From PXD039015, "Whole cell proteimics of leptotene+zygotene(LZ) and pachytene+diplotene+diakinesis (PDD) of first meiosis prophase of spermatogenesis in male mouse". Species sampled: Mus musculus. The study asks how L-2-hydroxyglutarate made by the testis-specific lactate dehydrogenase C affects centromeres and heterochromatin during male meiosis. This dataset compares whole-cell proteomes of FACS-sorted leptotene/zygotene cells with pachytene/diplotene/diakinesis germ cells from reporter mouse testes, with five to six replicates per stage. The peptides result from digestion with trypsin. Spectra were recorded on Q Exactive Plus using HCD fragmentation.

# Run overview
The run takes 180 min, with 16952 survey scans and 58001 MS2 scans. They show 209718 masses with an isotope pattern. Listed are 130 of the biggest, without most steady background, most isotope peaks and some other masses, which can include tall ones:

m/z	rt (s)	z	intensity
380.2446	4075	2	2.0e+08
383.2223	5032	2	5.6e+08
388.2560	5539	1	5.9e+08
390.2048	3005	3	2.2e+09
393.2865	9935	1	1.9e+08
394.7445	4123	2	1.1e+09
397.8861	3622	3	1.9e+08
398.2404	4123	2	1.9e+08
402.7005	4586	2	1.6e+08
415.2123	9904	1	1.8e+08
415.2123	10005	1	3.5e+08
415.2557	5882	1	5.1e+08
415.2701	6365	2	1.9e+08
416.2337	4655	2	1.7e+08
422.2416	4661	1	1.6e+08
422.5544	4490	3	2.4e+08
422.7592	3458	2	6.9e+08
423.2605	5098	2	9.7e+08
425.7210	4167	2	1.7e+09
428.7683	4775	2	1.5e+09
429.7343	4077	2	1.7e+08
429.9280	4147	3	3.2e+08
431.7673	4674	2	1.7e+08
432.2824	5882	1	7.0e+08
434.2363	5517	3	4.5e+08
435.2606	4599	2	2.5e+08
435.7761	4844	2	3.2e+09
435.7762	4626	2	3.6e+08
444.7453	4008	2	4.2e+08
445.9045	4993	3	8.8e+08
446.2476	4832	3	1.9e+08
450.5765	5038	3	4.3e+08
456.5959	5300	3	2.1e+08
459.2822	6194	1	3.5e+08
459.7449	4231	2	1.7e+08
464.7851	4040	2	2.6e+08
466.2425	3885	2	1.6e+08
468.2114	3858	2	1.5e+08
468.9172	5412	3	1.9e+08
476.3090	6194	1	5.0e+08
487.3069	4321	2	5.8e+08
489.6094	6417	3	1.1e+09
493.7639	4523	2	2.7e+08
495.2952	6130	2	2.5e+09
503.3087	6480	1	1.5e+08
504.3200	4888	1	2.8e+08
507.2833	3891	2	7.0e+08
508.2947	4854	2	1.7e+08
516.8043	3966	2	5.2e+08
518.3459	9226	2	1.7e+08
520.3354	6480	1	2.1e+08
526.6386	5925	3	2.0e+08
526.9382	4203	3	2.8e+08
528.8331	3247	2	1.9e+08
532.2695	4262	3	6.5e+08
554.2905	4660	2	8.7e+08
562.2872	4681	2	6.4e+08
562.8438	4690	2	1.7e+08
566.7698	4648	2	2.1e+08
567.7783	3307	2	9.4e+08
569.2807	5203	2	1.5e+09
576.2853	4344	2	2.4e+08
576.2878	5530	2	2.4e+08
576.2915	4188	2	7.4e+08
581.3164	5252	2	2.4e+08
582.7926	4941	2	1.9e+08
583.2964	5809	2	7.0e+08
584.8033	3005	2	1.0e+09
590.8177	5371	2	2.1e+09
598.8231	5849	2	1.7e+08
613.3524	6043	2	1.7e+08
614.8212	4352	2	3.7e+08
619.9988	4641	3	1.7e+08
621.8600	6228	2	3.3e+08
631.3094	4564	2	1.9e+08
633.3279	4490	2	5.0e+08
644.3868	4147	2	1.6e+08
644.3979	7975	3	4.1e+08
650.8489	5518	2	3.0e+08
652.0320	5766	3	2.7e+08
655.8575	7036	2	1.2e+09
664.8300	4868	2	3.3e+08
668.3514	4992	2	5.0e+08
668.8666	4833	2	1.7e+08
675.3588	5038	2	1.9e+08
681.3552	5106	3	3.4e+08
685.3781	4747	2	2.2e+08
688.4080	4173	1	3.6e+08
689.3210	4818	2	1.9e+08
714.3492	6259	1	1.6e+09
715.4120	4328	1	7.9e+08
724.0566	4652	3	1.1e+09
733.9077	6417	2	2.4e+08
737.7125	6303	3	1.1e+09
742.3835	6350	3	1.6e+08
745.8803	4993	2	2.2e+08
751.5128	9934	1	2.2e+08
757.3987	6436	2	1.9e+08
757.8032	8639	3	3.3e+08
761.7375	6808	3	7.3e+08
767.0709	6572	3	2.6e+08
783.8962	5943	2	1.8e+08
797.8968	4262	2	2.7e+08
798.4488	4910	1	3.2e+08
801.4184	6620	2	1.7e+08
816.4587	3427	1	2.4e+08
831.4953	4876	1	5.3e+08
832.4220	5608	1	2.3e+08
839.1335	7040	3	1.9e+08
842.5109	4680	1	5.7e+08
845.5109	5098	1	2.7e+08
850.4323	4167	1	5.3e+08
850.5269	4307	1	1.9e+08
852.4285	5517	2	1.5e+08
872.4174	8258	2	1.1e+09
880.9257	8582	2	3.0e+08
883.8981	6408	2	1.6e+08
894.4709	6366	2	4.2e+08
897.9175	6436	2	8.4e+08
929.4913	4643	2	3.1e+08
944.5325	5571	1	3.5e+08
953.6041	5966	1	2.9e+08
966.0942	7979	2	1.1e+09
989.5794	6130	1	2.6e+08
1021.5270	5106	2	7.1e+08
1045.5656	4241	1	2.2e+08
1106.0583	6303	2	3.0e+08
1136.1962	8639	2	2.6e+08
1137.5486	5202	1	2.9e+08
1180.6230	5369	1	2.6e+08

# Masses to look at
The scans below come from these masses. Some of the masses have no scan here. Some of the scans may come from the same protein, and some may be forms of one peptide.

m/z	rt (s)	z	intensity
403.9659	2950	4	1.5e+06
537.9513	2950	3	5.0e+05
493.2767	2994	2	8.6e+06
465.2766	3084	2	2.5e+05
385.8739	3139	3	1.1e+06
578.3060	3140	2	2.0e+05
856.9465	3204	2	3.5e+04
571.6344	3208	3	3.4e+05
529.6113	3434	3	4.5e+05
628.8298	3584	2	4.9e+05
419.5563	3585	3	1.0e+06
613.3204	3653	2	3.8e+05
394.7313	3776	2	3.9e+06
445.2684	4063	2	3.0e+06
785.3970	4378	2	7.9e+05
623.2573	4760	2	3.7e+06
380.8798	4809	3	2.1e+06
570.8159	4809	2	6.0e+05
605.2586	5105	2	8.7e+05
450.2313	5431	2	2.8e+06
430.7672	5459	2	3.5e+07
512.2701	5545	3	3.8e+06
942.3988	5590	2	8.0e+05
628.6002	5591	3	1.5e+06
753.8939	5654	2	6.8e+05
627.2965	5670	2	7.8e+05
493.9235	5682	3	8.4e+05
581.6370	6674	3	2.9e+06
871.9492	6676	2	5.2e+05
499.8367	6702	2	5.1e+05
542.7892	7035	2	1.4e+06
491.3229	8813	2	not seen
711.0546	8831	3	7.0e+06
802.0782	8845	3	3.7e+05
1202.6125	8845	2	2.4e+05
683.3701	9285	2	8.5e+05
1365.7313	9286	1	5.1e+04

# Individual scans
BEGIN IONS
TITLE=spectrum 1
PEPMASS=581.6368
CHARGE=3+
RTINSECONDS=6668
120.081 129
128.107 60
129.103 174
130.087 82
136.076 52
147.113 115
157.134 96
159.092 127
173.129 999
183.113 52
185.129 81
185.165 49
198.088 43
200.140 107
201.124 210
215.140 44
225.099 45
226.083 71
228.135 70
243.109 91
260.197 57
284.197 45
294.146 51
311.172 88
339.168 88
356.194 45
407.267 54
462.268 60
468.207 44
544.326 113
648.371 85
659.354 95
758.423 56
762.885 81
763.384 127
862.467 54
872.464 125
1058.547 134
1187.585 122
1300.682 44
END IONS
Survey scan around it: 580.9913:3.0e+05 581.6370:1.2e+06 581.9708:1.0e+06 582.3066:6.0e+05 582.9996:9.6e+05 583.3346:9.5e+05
Best match: TVQNIEWNVDHFLK (confident, 99%)
Fragment assignments: 147.113 [y1], 260.197 [y2], 407.267 [y3], 544.326 [y4], 659.354 [y5], 758.423 [y6], 872.464 [y7], 1058.547 [y8], 1187.585 [y9], 1300.682 [y10], 201.124 [b2], 129.103 [y1-H2O], 130.087 [y1-NH3], 762.885 [y12-H2O++], 763.384 [y12-NH3++], 183.113 [b2-H2O], 311.172 [b3-H2O], 173.129 [a2], 200.140 [int(VQ-CO)], 228.135 [int(VQ)], 243.109 [int(QN)], 356.194 [int(QNI)], 120.081 [Imm-F], 159.092 [Imm-W]
Apparently also in the isolation window: AIVAIENPADVSVISSR (3+), giving 185.129 [b2], 284.197 [b3], 462.268 [y4], 648.371 [y6], 862.467 [y8]

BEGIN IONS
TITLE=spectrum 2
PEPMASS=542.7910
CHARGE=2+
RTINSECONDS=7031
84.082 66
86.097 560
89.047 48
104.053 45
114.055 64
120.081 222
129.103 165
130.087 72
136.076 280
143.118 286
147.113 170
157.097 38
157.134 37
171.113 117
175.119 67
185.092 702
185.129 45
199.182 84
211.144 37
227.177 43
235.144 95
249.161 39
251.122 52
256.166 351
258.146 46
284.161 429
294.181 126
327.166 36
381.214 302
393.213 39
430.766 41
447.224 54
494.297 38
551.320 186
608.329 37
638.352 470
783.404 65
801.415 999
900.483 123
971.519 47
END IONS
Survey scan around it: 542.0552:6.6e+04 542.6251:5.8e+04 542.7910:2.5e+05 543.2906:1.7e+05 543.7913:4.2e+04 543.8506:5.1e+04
Best match: (+42.01)-AAVYSGISFK (confident, 99%)
Fragment assignments: 147.113 [y1], 294.181 [y2], 381.214 [y3], 494.297 [y4], 551.320 [y5], 638.352 [y6], 801.415 [y7], 900.483 [y8], 971.519 [y9], 114.055 [b1], 185.092 [b2], 284.161 [b3], 447.224 [b4], 129.103 [y1-H2O], 130.087 [y1-NH3], 783.404 [y7-H2O], 157.097 [a2], 256.166 [a3], 143.118 [int(AV-CO)], 171.113 [int(AV)], 258.146 [int(SGI)], 84.082 [Imm-K-NH3], 86.097 [Imm-L/I], 120.081 [Imm-F], 136.076 [Imm-Y]

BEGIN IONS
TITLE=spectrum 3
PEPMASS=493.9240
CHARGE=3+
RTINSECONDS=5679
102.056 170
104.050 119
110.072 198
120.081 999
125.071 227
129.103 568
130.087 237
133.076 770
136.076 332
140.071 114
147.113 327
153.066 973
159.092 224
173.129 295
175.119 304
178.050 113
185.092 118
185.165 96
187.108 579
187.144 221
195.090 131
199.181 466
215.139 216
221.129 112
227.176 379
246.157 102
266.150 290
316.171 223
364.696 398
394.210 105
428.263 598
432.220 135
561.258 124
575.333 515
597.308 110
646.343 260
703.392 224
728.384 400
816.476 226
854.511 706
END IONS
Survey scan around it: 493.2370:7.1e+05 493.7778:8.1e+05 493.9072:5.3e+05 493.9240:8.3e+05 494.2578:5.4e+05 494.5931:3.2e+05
Best match: DVFKDLHSDYLK (possible, 60%)
Fragment assignments: 147.113 [y1], 129.103 [y1-H2O], 130.087 [y1-NH3], 187.108 [a2], 110.072 [Imm-H], 120.081 [Imm-F], 136.076 [Imm-Y]

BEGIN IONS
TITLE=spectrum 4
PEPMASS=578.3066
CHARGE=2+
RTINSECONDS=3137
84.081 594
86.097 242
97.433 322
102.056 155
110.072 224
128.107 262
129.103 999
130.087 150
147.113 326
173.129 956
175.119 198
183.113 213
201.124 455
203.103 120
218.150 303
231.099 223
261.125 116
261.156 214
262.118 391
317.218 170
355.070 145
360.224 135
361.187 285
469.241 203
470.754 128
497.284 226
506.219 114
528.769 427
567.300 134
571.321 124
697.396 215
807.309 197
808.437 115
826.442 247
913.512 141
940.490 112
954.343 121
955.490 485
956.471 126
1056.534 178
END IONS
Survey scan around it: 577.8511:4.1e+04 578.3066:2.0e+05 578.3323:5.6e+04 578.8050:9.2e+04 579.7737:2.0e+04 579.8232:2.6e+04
Best match: VTEETVHVNK (confident, 99%)
Fragment assignments: 147.113 [y1], 261.156 [y2], 360.224 [y3], 497.284 [y4], 697.396 [y6], 826.442 [y7], 955.490 [y8], 1056.534 [y9], 528.769 [y9++], 201.124 [b2], 129.103 [y1-H2O], 130.087 [y1-NH3], 808.437 [y7-H2O], 469.241 [y8-H2O++], 183.113 [b2-H2O], 173.129 [a2], 203.103 [int(TE-CO)], 231.099 [int(TE)], 84.081 [Imm-K-NH3], 102.056 [Imm-E], 110.072 [Imm-H]

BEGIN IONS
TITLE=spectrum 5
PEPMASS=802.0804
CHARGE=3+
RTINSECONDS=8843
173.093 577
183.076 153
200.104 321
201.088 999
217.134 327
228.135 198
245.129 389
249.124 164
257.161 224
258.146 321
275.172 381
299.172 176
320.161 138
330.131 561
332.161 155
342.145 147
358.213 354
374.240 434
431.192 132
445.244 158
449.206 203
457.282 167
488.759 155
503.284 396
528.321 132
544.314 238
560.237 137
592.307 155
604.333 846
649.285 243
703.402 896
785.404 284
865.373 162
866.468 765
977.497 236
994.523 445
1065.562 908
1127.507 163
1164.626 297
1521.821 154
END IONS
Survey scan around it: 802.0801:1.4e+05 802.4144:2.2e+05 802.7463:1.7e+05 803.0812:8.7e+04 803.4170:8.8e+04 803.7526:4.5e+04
Best match: AEEFTAFSPFLVAQYVTEVQK (confident, 99%)
Fragment assignments: 275.172 [y2], 374.240 [y3], 503.284 [y4], 604.333 [y5], 703.402 [y6], 866.468 [y7], 994.523 [y8], 1065.562 [y9], 1164.626 [y10], 1521.821 [y13], 201.088 [b2], 330.131 [b3], 649.285 [b6], 1127.507 [b10], 257.161 [y2-H2O], 258.146 [y2-NH3], 977.497 [y8-NH3], 488.759 [y8-H2O++], 183.076 [b2-H2O], 560.237 [b5-H2O], 865.373 [b8-H2O], 173.093 [a2], 200.104 [int(AQ)], 217.134 [int(PF-CO)], 228.135 [int(VQ)], 245.129 [int(PF)], 249.124 [int(FT)], 299.172 [int(VAQ)], 320.161 [int(FTA)], 332.161 [int(FSP)], 358.213 [int(PFL)], 445.244 [int(SPFL)], 449.206 [int(EFTA)], 457.282 [int(PFLV)], 528.321 [int(PFLVA)]

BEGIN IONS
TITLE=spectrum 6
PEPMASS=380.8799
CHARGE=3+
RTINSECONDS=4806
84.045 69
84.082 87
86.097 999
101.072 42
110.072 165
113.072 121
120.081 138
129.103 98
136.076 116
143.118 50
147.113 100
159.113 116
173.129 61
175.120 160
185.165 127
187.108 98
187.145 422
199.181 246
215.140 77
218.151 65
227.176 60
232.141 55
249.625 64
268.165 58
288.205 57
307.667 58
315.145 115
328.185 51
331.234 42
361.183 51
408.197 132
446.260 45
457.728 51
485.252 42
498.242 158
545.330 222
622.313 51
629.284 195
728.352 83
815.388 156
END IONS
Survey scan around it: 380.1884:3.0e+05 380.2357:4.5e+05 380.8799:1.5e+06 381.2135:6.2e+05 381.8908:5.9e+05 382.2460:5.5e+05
Best match: LLVSVMHEGR (confident, 99%)
Fragment assignments: 175.120 [y1], 232.141 [y2], 361.183 [y3], 498.242 [y4], 249.625 [y4++], 629.284 [y5], 315.145 [y5++], 728.352 [y6], 815.388 [y7], 408.197 [y7++], 457.728 [y8++], 227.176 [b2], 199.181 [a2], 159.113 [int(VS-CO)], 187.108 [int(VS)], 84.045 [Imm-E-H2O], 86.097 [Imm-L/I], 110.072 [Imm-H]

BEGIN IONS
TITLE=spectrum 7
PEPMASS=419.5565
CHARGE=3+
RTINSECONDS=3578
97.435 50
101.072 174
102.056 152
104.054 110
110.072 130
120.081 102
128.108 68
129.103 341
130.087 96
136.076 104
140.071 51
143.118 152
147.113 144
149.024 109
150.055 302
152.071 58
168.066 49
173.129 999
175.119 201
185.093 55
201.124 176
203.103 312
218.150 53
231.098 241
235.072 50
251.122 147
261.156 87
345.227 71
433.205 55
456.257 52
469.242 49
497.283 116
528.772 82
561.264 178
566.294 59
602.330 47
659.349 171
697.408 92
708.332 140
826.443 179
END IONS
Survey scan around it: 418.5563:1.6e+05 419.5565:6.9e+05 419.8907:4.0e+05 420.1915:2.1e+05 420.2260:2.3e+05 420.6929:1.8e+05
Compared with scan 4, the neutral mass is about 101.05 Da heavier. Shared peaks include scan 4's y1, y2, y4, y7 and y9++.
Best match: TVTEETVHVNK (confident, 99%)
Fragment assignments: 147.113 [y1], 261.156 [y2], 497.283 [y4], 826.443 [y7], 528.772 [y9++], 201.124 [b2], 129.103 [y1-H2O], 130.087 [y1-NH3], 469.242 [y8-H2O++], 173.129 [a2], 102.056 [Imm-E], 110.072 [Imm-H]

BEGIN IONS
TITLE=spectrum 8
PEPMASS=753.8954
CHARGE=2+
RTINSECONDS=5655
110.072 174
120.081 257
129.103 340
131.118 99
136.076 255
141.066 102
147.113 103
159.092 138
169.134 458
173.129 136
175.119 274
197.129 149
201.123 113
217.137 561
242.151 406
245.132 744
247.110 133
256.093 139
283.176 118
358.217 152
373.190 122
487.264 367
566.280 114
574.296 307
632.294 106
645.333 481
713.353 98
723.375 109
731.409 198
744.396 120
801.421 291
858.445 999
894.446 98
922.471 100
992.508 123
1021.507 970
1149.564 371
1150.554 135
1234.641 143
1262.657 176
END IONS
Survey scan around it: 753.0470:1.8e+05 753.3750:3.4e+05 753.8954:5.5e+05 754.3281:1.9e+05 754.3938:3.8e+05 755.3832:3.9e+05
Best match: LMLQYGGVASPSQR (confident, 99%)
Fragment assignments: 175.119 [y1], 487.264 [y4], 574.296 [y5], 645.333 [y6], 744.396 [y7], 801.421 [y8], 858.445 [y9], 1021.507 [y10], 1149.564 [y11], 1262.657 [y12], 245.132 [b2], 358.217 [b3], 566.280 [y11-H2O++], 217.137 [a2], 242.151 [int(LQ)], 373.190 [int(MLQ)], 136.076 [Imm-Y]

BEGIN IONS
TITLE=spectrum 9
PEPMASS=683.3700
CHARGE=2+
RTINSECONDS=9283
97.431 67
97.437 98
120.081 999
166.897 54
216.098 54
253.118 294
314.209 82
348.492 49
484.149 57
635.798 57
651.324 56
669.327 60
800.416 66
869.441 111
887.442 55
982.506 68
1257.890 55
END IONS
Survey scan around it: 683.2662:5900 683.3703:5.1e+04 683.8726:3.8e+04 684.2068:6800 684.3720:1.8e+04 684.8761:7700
Best match: DGVQSSLLSLLFS (probable, 90%)
Fragment assignments: 253.118 [y2], 800.416 [b8], 887.442 [b9], 669.327 [b7-H2O], 869.441 [b9-H2O], 982.506 [b10-H2O], 216.098 [int(QS)], 314.209 [int(SLL)], 120.081 [Imm-F]

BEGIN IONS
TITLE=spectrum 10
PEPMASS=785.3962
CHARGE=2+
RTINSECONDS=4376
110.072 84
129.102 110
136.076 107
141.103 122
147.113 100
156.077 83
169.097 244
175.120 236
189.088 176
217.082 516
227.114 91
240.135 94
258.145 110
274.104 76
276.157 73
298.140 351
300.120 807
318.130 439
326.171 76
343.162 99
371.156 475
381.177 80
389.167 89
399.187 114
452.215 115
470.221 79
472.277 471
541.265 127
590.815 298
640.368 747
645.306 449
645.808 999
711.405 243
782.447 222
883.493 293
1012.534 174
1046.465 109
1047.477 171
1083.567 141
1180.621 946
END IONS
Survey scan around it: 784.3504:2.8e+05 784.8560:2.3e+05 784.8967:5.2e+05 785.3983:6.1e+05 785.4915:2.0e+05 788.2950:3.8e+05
Best match: SETAPAETAAPAPVEK via the M+1 peak (probable, 90%)
Fragment assignments: 147.113 [y1], 276.157 [y2], 472.277 [y4], 640.368 [y6], 711.405 [y7], 782.447 [y8], 883.493 [y9], 1012.534 [y10], 1083.567 [y11], 1180.621 [y12], 590.815 [y12++], 217.082 [b2], 318.130 [b3], 389.167 [b4], 129.102 [y1-H2O], 258.145 [y2-H2O], 300.120 [b3-H2O], 371.156 [b4-H2O], 189.088 [a2], 141.103 [int(AP-CO)], 169.097 [int(AP)], 240.135 [int(APA)], 298.140 [int(PAE)], 326.171 [int(PVE)], 399.187 [int(ETAP)], 541.265 [int(PAETAA)]

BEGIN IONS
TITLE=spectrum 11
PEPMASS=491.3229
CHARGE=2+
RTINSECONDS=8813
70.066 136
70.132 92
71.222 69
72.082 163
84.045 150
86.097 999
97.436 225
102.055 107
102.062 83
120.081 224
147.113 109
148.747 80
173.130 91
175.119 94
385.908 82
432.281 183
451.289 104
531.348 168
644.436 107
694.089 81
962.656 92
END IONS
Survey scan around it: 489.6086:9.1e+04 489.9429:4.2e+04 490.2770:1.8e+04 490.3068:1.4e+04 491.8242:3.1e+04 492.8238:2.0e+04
Best match: (-17.03)-QLLLVALTK (confident, 99%)
Fragment assignments: 147.113 [y1], 432.281 [y4], 531.348 [y5], 644.436 [y6], 451.289 [b4], 84.045 [a1], 72.082 [Imm-V], 86.097 [Imm-L/I]

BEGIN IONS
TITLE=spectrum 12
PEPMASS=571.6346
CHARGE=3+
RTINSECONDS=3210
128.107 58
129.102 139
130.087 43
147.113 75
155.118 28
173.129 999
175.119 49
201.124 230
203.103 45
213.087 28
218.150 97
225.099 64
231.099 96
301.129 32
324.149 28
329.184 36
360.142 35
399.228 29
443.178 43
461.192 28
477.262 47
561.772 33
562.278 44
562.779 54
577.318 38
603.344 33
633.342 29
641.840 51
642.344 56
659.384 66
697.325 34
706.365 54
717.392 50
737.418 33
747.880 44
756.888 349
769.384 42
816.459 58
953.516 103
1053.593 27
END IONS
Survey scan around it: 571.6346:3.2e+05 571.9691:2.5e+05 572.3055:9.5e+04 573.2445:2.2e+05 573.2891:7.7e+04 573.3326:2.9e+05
Compared with scan 7, this peptide measures about 456.23 Da heavier. Shared peaks include scan 7's b2 and y1. Shifted by that mass, divided by the ion's charge: scan 7's y2 to 717.392 (y6 here), y4 to 953.516 (y8 here), y9++ to 756.888 (y13++ here).
Best match: TVTEETVHVNKQEAK (confident, 99%)
Fragment assignments: 147.113 [y1], 218.150 [y2], 603.344 [y5], 717.392 [y6], 816.459 [y7], 953.516 [y8], 477.262 [y8++], 577.318 [y10++], 641.840 [y11++], 706.365 [y12++], 756.888 [y13++], 201.124 [b2], 129.102 [y1-H2O], 130.087 [y1-NH3], 329.184 [y3-H2O], 747.880 [y13-H2O++], 173.129 [a2], 203.103 [int(TE-CO)], 213.087 [int(TE-H2O)], 231.099 [int(TE)], 360.142 [int(TEE)], 642.344 [y11++ isotope]

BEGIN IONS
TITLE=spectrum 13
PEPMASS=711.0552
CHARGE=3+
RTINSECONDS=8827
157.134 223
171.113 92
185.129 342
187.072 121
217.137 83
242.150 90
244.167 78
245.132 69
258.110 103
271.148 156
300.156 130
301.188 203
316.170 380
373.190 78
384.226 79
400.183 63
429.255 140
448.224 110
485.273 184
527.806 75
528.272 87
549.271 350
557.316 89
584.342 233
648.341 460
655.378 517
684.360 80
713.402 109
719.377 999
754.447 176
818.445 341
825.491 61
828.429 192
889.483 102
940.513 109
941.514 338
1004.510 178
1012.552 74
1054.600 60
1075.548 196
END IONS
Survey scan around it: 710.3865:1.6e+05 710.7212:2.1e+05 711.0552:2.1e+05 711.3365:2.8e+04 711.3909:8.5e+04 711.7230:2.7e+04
Best match: LAPITYPQGLAM(+15.99)AREIGSVK (possible, 45%)
Fragment assignments: 818.445 [y15++], 185.129 [b2], 941.514 [b9], 1054.600 [b10], 157.134 [a2]

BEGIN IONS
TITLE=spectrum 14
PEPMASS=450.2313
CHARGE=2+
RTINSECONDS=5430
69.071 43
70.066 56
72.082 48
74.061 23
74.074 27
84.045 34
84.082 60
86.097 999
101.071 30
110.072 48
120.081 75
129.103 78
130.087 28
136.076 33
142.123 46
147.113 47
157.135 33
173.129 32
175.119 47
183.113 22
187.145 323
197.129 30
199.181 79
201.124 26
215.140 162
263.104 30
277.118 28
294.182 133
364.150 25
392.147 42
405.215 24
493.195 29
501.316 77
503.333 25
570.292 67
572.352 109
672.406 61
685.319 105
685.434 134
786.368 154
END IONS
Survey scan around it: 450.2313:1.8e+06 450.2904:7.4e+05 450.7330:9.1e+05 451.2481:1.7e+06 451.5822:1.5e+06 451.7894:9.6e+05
Best match: ITDFEFK (confident, 99%)
Fragment assignments: 147.113 [y1], 294.182 [y2], 570.292 [y4], 685.319 [y5], 786.368 [y6], 215.140 [b2], 129.103 [y1-H2O], 130.087 [y1-NH3], 405.215 [y3-H2O], 197.129 [b2-H2O], 187.145 [a2], 263.104 [int(DF)], 277.118 [int(FE)], 364.150 [int(TDF)], 392.147 [int(DFE)], 493.195 [int(TDFE)], 74.061 [Imm-T], 84.045 [Imm-E-H2O], 84.082 [Imm-K-NH3], 86.097 [Imm-L/I], 120.081 [Imm-F]

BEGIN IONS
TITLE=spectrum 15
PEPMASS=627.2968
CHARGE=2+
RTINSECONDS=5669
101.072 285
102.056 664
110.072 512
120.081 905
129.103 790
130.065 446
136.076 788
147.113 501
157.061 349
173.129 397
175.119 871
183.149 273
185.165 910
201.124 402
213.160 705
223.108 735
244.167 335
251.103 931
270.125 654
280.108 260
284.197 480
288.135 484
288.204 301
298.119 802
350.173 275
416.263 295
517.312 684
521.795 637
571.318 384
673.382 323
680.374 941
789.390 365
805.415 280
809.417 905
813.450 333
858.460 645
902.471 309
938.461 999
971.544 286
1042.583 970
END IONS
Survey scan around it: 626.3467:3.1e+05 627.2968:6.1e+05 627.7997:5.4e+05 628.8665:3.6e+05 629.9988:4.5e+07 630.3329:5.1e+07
Best match: EWEEYTQIR (confident, 99%)
Fragment assignments: 175.119 [y1], 288.204 [y2], 416.263 [y3], 517.312 [y4], 680.374 [y5], 809.417 [y6], 938.461 [y7], 298.119 [b2-H2O], 102.056 [a1], 288.135 [a2], 101.072 [Imm-Q], 136.076 [Imm-Y]

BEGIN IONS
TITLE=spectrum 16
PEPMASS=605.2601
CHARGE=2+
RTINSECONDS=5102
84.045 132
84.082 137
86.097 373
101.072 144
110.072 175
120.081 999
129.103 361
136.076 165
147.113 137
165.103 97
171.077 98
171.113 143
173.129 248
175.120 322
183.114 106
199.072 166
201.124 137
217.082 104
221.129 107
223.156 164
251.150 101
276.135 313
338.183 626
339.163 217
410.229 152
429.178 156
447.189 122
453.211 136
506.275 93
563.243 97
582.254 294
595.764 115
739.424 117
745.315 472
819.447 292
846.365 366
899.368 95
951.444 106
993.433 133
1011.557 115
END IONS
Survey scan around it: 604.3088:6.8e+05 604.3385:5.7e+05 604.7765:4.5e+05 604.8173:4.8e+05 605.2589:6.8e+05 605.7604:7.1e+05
Best match: ESFTYEDYR (confident, 99%)
Fragment assignments: 175.120 [y1], 338.183 [y2], 453.211 [y3], 582.254 [y4], 745.315 [y5], 846.365 [y6], 993.433 [y7], 217.082 [b2], 199.072 [b2-H2O], 447.189 [b4-H2O], 84.045 [Imm-E-H2O], 120.081 [Imm-F], 136.076 [Imm-Y]

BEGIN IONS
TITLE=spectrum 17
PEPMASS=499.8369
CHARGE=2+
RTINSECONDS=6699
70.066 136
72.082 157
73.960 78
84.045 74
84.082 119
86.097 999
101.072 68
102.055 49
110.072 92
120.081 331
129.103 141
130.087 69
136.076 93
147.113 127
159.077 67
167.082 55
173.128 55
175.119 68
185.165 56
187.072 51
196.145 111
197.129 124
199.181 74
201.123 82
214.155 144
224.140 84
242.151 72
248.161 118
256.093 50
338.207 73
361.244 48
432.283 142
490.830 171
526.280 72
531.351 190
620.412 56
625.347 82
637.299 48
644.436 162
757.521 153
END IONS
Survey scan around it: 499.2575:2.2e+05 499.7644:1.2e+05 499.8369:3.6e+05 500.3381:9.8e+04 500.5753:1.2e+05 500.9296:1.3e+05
Compared with scan 11, this peptide measures about 17.03 Da heavier. The peaks in common include scan 11's y1, y4, y5 and y6.
Best match: QLLLVALTK (confident, 99%)
Fragment assignments: 147.113 [y1], 248.161 [y2], 361.244 [y3], 432.283 [y4], 531.351 [y5], 644.436 [y6], 757.521 [y7], 242.151 [b2], 129.103 [y1-H2O], 130.087 [y1-NH3], 224.140 [b2-H2O], 338.207 [b3-NH3], 620.412 [b6-H2O], 101.072 [a1], 214.155 [a2], 490.830 [precursor-H2O++], 72.082 [Imm-V], 84.045 [Imm-Q-NH3], 84.082 [Imm-K-NH3], 86.097 [Imm-L/I]

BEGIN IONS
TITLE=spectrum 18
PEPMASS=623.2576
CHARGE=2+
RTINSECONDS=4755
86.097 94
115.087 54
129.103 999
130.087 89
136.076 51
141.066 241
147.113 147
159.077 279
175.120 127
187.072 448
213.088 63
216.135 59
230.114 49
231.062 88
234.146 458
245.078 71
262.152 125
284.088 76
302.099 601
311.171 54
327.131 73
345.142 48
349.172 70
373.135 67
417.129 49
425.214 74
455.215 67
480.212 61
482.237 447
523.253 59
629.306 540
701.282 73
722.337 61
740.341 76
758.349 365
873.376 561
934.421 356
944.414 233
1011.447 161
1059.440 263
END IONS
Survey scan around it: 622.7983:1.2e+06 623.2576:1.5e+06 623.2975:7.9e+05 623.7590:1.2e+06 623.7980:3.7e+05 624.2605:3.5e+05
Best match: ADDADEFGYSR (confident, 99%)
Fragment assignments: 175.120 [y1], 262.152 [y2], 425.214 [y3], 482.237 [y4], 629.306 [y5], 758.349 [y6], 873.376 [y7], 944.414 [y8], 1059.440 [y9], 187.072 [b2], 302.099 [b3], 373.135 [b4], 740.341 [y6-H2O], 284.088 [b3-H2O], 159.077 [a2], 345.142 [a4], 231.062 [int(DD)], 245.078 [int(DE)], 417.129 [int(DDAD)], 136.076 [Imm-Y]

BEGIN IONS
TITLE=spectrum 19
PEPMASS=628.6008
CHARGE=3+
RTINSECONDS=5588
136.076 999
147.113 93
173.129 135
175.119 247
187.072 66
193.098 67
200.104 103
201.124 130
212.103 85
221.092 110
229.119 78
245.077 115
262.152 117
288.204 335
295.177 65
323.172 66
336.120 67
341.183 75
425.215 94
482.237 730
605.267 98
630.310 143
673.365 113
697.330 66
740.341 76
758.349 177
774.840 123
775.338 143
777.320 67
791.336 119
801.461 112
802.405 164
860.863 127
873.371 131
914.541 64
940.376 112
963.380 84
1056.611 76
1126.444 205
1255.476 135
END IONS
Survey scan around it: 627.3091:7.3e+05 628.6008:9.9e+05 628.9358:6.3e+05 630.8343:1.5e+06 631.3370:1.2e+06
Relative to scan 18, the neutral mass is about 638.28 Da heavier. Recurring here: scan 18's y1, y2, y3, y4, y6 and y7. Moved by the same mass: scan 18's b3 to 940.376 (b8 here).
Best match: YGDFRADDADEFGYSR (confident, 99%)
Fragment assignments: 175.119 [y1], 262.152 [y2], 425.215 [y3], 482.237 [y4], 758.349 [y6], 873.371 [y7], 774.840 [y13++], 860.863 [y15++], 221.092 [b2], 336.120 [b3], 940.376 [b8], 1126.444 [b10], 1255.476 [b11], 740.341 [y6-H2O], 193.098 [a2], 187.072 [int(AD)], 245.077 [int(DE)], 136.076 [Imm-Y], 775.338 [y13++ isotope]

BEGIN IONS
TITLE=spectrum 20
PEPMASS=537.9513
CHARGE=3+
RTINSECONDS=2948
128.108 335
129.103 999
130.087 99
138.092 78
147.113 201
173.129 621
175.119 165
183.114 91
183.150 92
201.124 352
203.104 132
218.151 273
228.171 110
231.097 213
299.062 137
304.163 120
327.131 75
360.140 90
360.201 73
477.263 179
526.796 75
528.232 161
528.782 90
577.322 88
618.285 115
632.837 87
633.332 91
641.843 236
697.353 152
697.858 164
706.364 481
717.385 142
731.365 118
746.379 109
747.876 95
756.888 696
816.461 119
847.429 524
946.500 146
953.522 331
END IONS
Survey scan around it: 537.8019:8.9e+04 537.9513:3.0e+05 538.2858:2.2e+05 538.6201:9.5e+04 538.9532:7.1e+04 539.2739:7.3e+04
Compared with scan 12, this peptide measures about 101.05 Da lighter. The peaks in common include scan 12's y6, y7, y8, y8++, y10++, y11++, y12++ and y13++.
Best match: VTEETVHVNKQEAK (confident, 99%)
Fragment assignments: 147.113 [y1], 218.151 [y2], 717.385 [y6], 816.461 [y7], 953.522 [y8], 477.263 [y8++], 526.796 [y9++], 577.322 [y10++], 641.843 [y11++], 706.364 [y12++], 756.888 [y13++], 201.124 [b2], 633.332 [b11++], 697.858 [b12++], 129.103 [y1-H2O], 130.087 [y1-NH3], 632.837 [y11-H2O++], 697.353 [y12-H2O++], 747.876 [y13-H2O++], 183.114 [b2-H2O], 173.129 [a2], 203.104 [int(TE-CO)], 231.097 [int(TE)], 360.140 [int(TEE)]

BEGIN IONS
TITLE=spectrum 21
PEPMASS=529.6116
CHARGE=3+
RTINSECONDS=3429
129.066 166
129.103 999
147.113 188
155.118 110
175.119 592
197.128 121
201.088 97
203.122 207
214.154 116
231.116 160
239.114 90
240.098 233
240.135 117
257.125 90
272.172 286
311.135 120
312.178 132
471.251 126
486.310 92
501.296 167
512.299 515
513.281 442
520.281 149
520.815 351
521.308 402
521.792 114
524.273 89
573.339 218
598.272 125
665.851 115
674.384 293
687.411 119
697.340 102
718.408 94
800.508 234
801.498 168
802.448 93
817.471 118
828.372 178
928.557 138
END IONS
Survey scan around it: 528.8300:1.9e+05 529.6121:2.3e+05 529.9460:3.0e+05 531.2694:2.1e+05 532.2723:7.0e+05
Best match: QQAEAEKQTSLTPR (confident, 99%)
Fragment assignments: 175.119 [y1], 272.172 [y2], 486.310 [y4], 573.339 [y5], 674.384 [y6], 802.448 [y7], 665.851 [y12++], 257.125 [b2], 239.114 [b2-H2O], 240.098 [b2-NH3], 311.135 [b3-NH3]

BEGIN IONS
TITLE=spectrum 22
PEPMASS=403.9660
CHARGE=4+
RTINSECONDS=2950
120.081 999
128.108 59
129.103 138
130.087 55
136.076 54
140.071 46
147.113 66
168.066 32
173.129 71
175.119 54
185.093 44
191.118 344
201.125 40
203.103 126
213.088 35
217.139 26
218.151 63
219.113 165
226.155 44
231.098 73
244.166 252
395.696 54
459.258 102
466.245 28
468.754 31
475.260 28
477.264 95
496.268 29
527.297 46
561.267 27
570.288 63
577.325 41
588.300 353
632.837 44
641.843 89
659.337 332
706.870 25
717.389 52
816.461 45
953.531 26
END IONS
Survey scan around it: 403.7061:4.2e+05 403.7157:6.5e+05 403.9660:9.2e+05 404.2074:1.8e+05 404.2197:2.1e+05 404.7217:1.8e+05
Best match: VTEETVHVNKQEAK via the M+1 peak (confident, 99%)
Fragment assignments: 147.113 [y1], 218.151 [y2], 475.260 [y4], 717.389 [y6], 816.461 [y7], 953.531 [y8], 477.264 [y8++], 577.325 [y10++], 641.843 [y11++], 201.125 [b2], 659.337 [b6], 129.103 [y1-H2O], 130.087 [y1-NH3], 468.754 [y8-NH3++], 632.837 [y11-H2O++], 173.129 [a2]

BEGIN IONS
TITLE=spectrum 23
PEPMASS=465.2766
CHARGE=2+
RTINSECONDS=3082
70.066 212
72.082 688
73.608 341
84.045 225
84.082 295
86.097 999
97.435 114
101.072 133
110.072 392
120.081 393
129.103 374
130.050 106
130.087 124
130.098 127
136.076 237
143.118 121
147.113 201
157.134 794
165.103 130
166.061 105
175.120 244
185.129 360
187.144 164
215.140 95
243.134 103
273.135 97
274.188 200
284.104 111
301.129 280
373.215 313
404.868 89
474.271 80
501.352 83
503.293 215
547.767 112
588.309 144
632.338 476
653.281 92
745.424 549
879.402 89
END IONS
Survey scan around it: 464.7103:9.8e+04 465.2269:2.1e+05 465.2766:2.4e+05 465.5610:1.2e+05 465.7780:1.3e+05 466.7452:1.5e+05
Best match: AIIEEARK (confident, 98%)
Fragment assignments: 147.113 [y1], 503.293 [y4], 632.338 [y5], 745.424 [y6], 373.215 [y6++], 185.129 [b2], 129.103 [y1-H2O], 130.087 [y1-NH3], 157.134 [a2], 215.140 [int(IE-CO)], 243.134 [int(IE)], 84.045 [Imm-E-H2O], 84.082 [Imm-K-NH3], 86.097 [Imm-L/I]

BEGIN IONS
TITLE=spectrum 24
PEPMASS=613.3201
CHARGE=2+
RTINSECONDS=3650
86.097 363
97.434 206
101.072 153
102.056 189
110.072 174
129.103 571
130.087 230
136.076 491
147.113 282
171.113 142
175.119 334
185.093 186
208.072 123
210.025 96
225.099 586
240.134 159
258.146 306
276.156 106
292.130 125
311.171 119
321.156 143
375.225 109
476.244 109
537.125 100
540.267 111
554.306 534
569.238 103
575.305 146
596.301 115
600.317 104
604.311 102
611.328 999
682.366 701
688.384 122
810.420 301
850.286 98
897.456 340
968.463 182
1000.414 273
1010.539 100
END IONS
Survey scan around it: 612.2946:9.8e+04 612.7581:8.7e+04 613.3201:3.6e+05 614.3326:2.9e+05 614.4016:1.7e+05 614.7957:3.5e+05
Best match: LGSASQAGPPGGAR (confident, 99%)
Fragment assignments: 175.119 [y1], 554.306 [y6], 611.328 [y7], 682.366 [y8], 810.420 [y9], 897.456 [y10], 171.113 [b2], 258.146 [b3], 240.134 [b3-H2O], 311.171 [b4-H2O], 604.311 [precursor-H2O++], 86.097 [Imm-L/I], 101.072 [Imm-Q]

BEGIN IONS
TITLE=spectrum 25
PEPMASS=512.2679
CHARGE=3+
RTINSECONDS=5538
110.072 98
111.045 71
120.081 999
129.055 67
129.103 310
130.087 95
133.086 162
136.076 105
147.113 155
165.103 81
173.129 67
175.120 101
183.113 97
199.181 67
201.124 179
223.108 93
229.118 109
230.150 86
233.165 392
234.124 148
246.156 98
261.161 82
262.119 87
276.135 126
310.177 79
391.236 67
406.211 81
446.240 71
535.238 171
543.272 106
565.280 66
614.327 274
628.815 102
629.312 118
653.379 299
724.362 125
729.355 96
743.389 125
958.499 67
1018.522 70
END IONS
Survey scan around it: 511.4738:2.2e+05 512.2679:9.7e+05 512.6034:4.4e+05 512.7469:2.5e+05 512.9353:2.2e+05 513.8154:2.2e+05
Best match: LFQQFQSIHMQK (confident, 99%)
Fragment assignments: 147.113 [y1], 406.211 [y3], 543.272 [y4], 743.389 [y6], 1018.522 [y8], 261.161 [b2], 129.103 [y1-H2O], 130.087 [y1-NH3], 565.280 [y9-NH3++], 628.815 [y10-H2O++], 629.312 [y10-NH3++], 233.165 [a2], 173.129 [int(SI-CO)], 183.113 [int(SI-H2O)], 201.124 [int(SI)], 276.135 [int(FQ)], 110.072 [Imm-H], 120.081 [Imm-F]

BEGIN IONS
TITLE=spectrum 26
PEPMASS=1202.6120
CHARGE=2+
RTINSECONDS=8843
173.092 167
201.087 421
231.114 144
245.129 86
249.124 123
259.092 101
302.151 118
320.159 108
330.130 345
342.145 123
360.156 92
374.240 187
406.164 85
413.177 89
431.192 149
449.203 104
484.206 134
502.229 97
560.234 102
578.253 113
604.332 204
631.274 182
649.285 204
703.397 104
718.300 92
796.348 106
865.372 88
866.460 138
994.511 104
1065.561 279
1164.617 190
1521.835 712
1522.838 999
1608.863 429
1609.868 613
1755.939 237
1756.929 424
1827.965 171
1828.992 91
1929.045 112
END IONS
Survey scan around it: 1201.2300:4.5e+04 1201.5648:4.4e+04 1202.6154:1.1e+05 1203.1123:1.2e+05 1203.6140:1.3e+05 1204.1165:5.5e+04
The same neutral mass as scan 5, in a different charge state and at about the same time. Recurring here: that scan's y3, y5, y6, y7, y8, y9, y10 and y13.
Best match: AEEFTAFSPFLVAQYVTEVQK (confident, 99%)
Fragment assignments: 374.240 [y3], 604.332 [y5], 703.397 [y6], 866.460 [y7], 994.511 [y8], 1065.561 [y9], 1164.617 [y10], 1521.835 [y13], 1608.863 [y14], 1755.939 [y15], 201.087 [b2], 330.130 [b3], 578.253 [b5], 649.285 [b6], 796.348 [b7], 560.234 [b5-H2O], 631.274 [b6-H2O], 865.372 [b8-H2O], 173.092 [a2], 231.114 [int(FT-H2O)], 245.129 [int(PF)], 249.124 [int(FT)], 259.092 [int(EE)], 302.151 [int(FTA-H2O)], 320.159 [int(FTA)], 406.164 [int(EEF)], 449.203 [int(EFTA)], 1522.838 [y13 isotope], 1609.868 [y14 isotope], 1756.929 [y15 isotope]

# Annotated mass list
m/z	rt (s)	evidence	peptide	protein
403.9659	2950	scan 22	VTEETVHVNKQEAK via the M+1 peak	Xlr4a
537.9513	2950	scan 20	VTEETVHVNKQEAK	Xlr4a
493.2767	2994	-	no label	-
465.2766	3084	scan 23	AIIEEARK	Xlr4a
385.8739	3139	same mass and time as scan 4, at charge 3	VTEETVHVNK	Xlr4a
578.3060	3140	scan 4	VTEETVHVNK	Xlr4a
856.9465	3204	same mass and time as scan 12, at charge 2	TVTEETVHVNKQEAK	Xlr4a
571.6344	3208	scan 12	TVTEETVHVNKQEAK	Xlr4a
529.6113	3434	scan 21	QQAEAEKQTSLTPR	Clpx
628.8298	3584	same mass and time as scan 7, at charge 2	TVTEETVHVNK	Xlr4a
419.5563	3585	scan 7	TVTEETVHVNK	Xlr4a
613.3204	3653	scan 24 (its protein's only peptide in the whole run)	LGSASQAGPPGGAR	Foxj2 (rests on one peptide)
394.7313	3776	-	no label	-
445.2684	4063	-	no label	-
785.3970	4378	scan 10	SETAPAETAAPAPVEK via the M+1 peak	H1-5
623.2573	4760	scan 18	ADDADEFGYSR	Snd1
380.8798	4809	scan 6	LLVSVMHEGR	Urb2
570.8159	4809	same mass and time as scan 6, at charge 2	LLVSVMHEGR	Urb2
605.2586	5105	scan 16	ESFTYEDYR	Setd3
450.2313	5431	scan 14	ITDFEFK	Mob2
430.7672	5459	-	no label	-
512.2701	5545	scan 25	LFQQFQSIHMQK	Xlr4a
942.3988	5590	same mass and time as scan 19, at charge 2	YGDFRADDADEFGYSR	Snd1
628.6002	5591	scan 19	YGDFRADDADEFGYSR	Snd1
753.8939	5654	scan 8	LMLQYGGVASPSQR	Slc25a32
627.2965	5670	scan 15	EWEEYTQIR	Setd3
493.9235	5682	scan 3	DVFKDLHSDYLK (uncertain)	Urb2, if the peptide is right
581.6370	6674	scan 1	TVQNIEWNVDHFLK	Xlr4a
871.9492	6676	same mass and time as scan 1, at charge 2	TVQNIEWNVDHFLK	Xlr4a
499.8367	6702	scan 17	QLLLVALTK	Urb2
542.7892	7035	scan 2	(+42.01)-AAVYSGISFK	Urb2
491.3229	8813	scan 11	(-17.03)-QLLLVALTK	Urb2
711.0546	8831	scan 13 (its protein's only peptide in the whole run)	LAPITYPQGLAM(+15.99)AREIGSVK (only a guess)	Rac3, if the peptide is right (rests on one peptide)
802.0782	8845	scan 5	AEEFTAFSPFLVAQYVTEVQK	Urb2
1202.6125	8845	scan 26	AEEFTAFSPFLVAQYVTEVQK	Urb2
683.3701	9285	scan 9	DGVQSSLLSLLFS	a variant or close relative of Xlr4a
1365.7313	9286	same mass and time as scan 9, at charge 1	DGVQSSLLSLLFS	a variant or close relative of Xlr4a

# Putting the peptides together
- Scans 1, 4, 7, 9, 12, 20, 22, 23 and 25: 8 peptides of X-linked lymphocyte-regulated 4A (Xlr4a, Q4QQJ8) or of its close relatives.
- Scans 2, 5, 6, 11, 17 and 26: 4 peptides of URB2 ribosome biogenesis 2 homolog (S. cerevisiae) (Urb2, E9Q7L1). These scans cover residues 2-11, 1051-1059, 1399-1408 and 1439-1459 of its 1524 residues. Scan 3 may belong here too.
- Scans 15 and 16: 2 peptides of Actin-histidine N-methyltransferase (Setd3, Q91WC0). These scans cover residues 46-54 and 237-245 of its 594 residues.
- Scans 18 and 19: 2 peptides of Staphylococcal nuclease domain-containing protein 1 (Snd1, Q78PY7). These scans cover residues 895-910 of its 910 residues.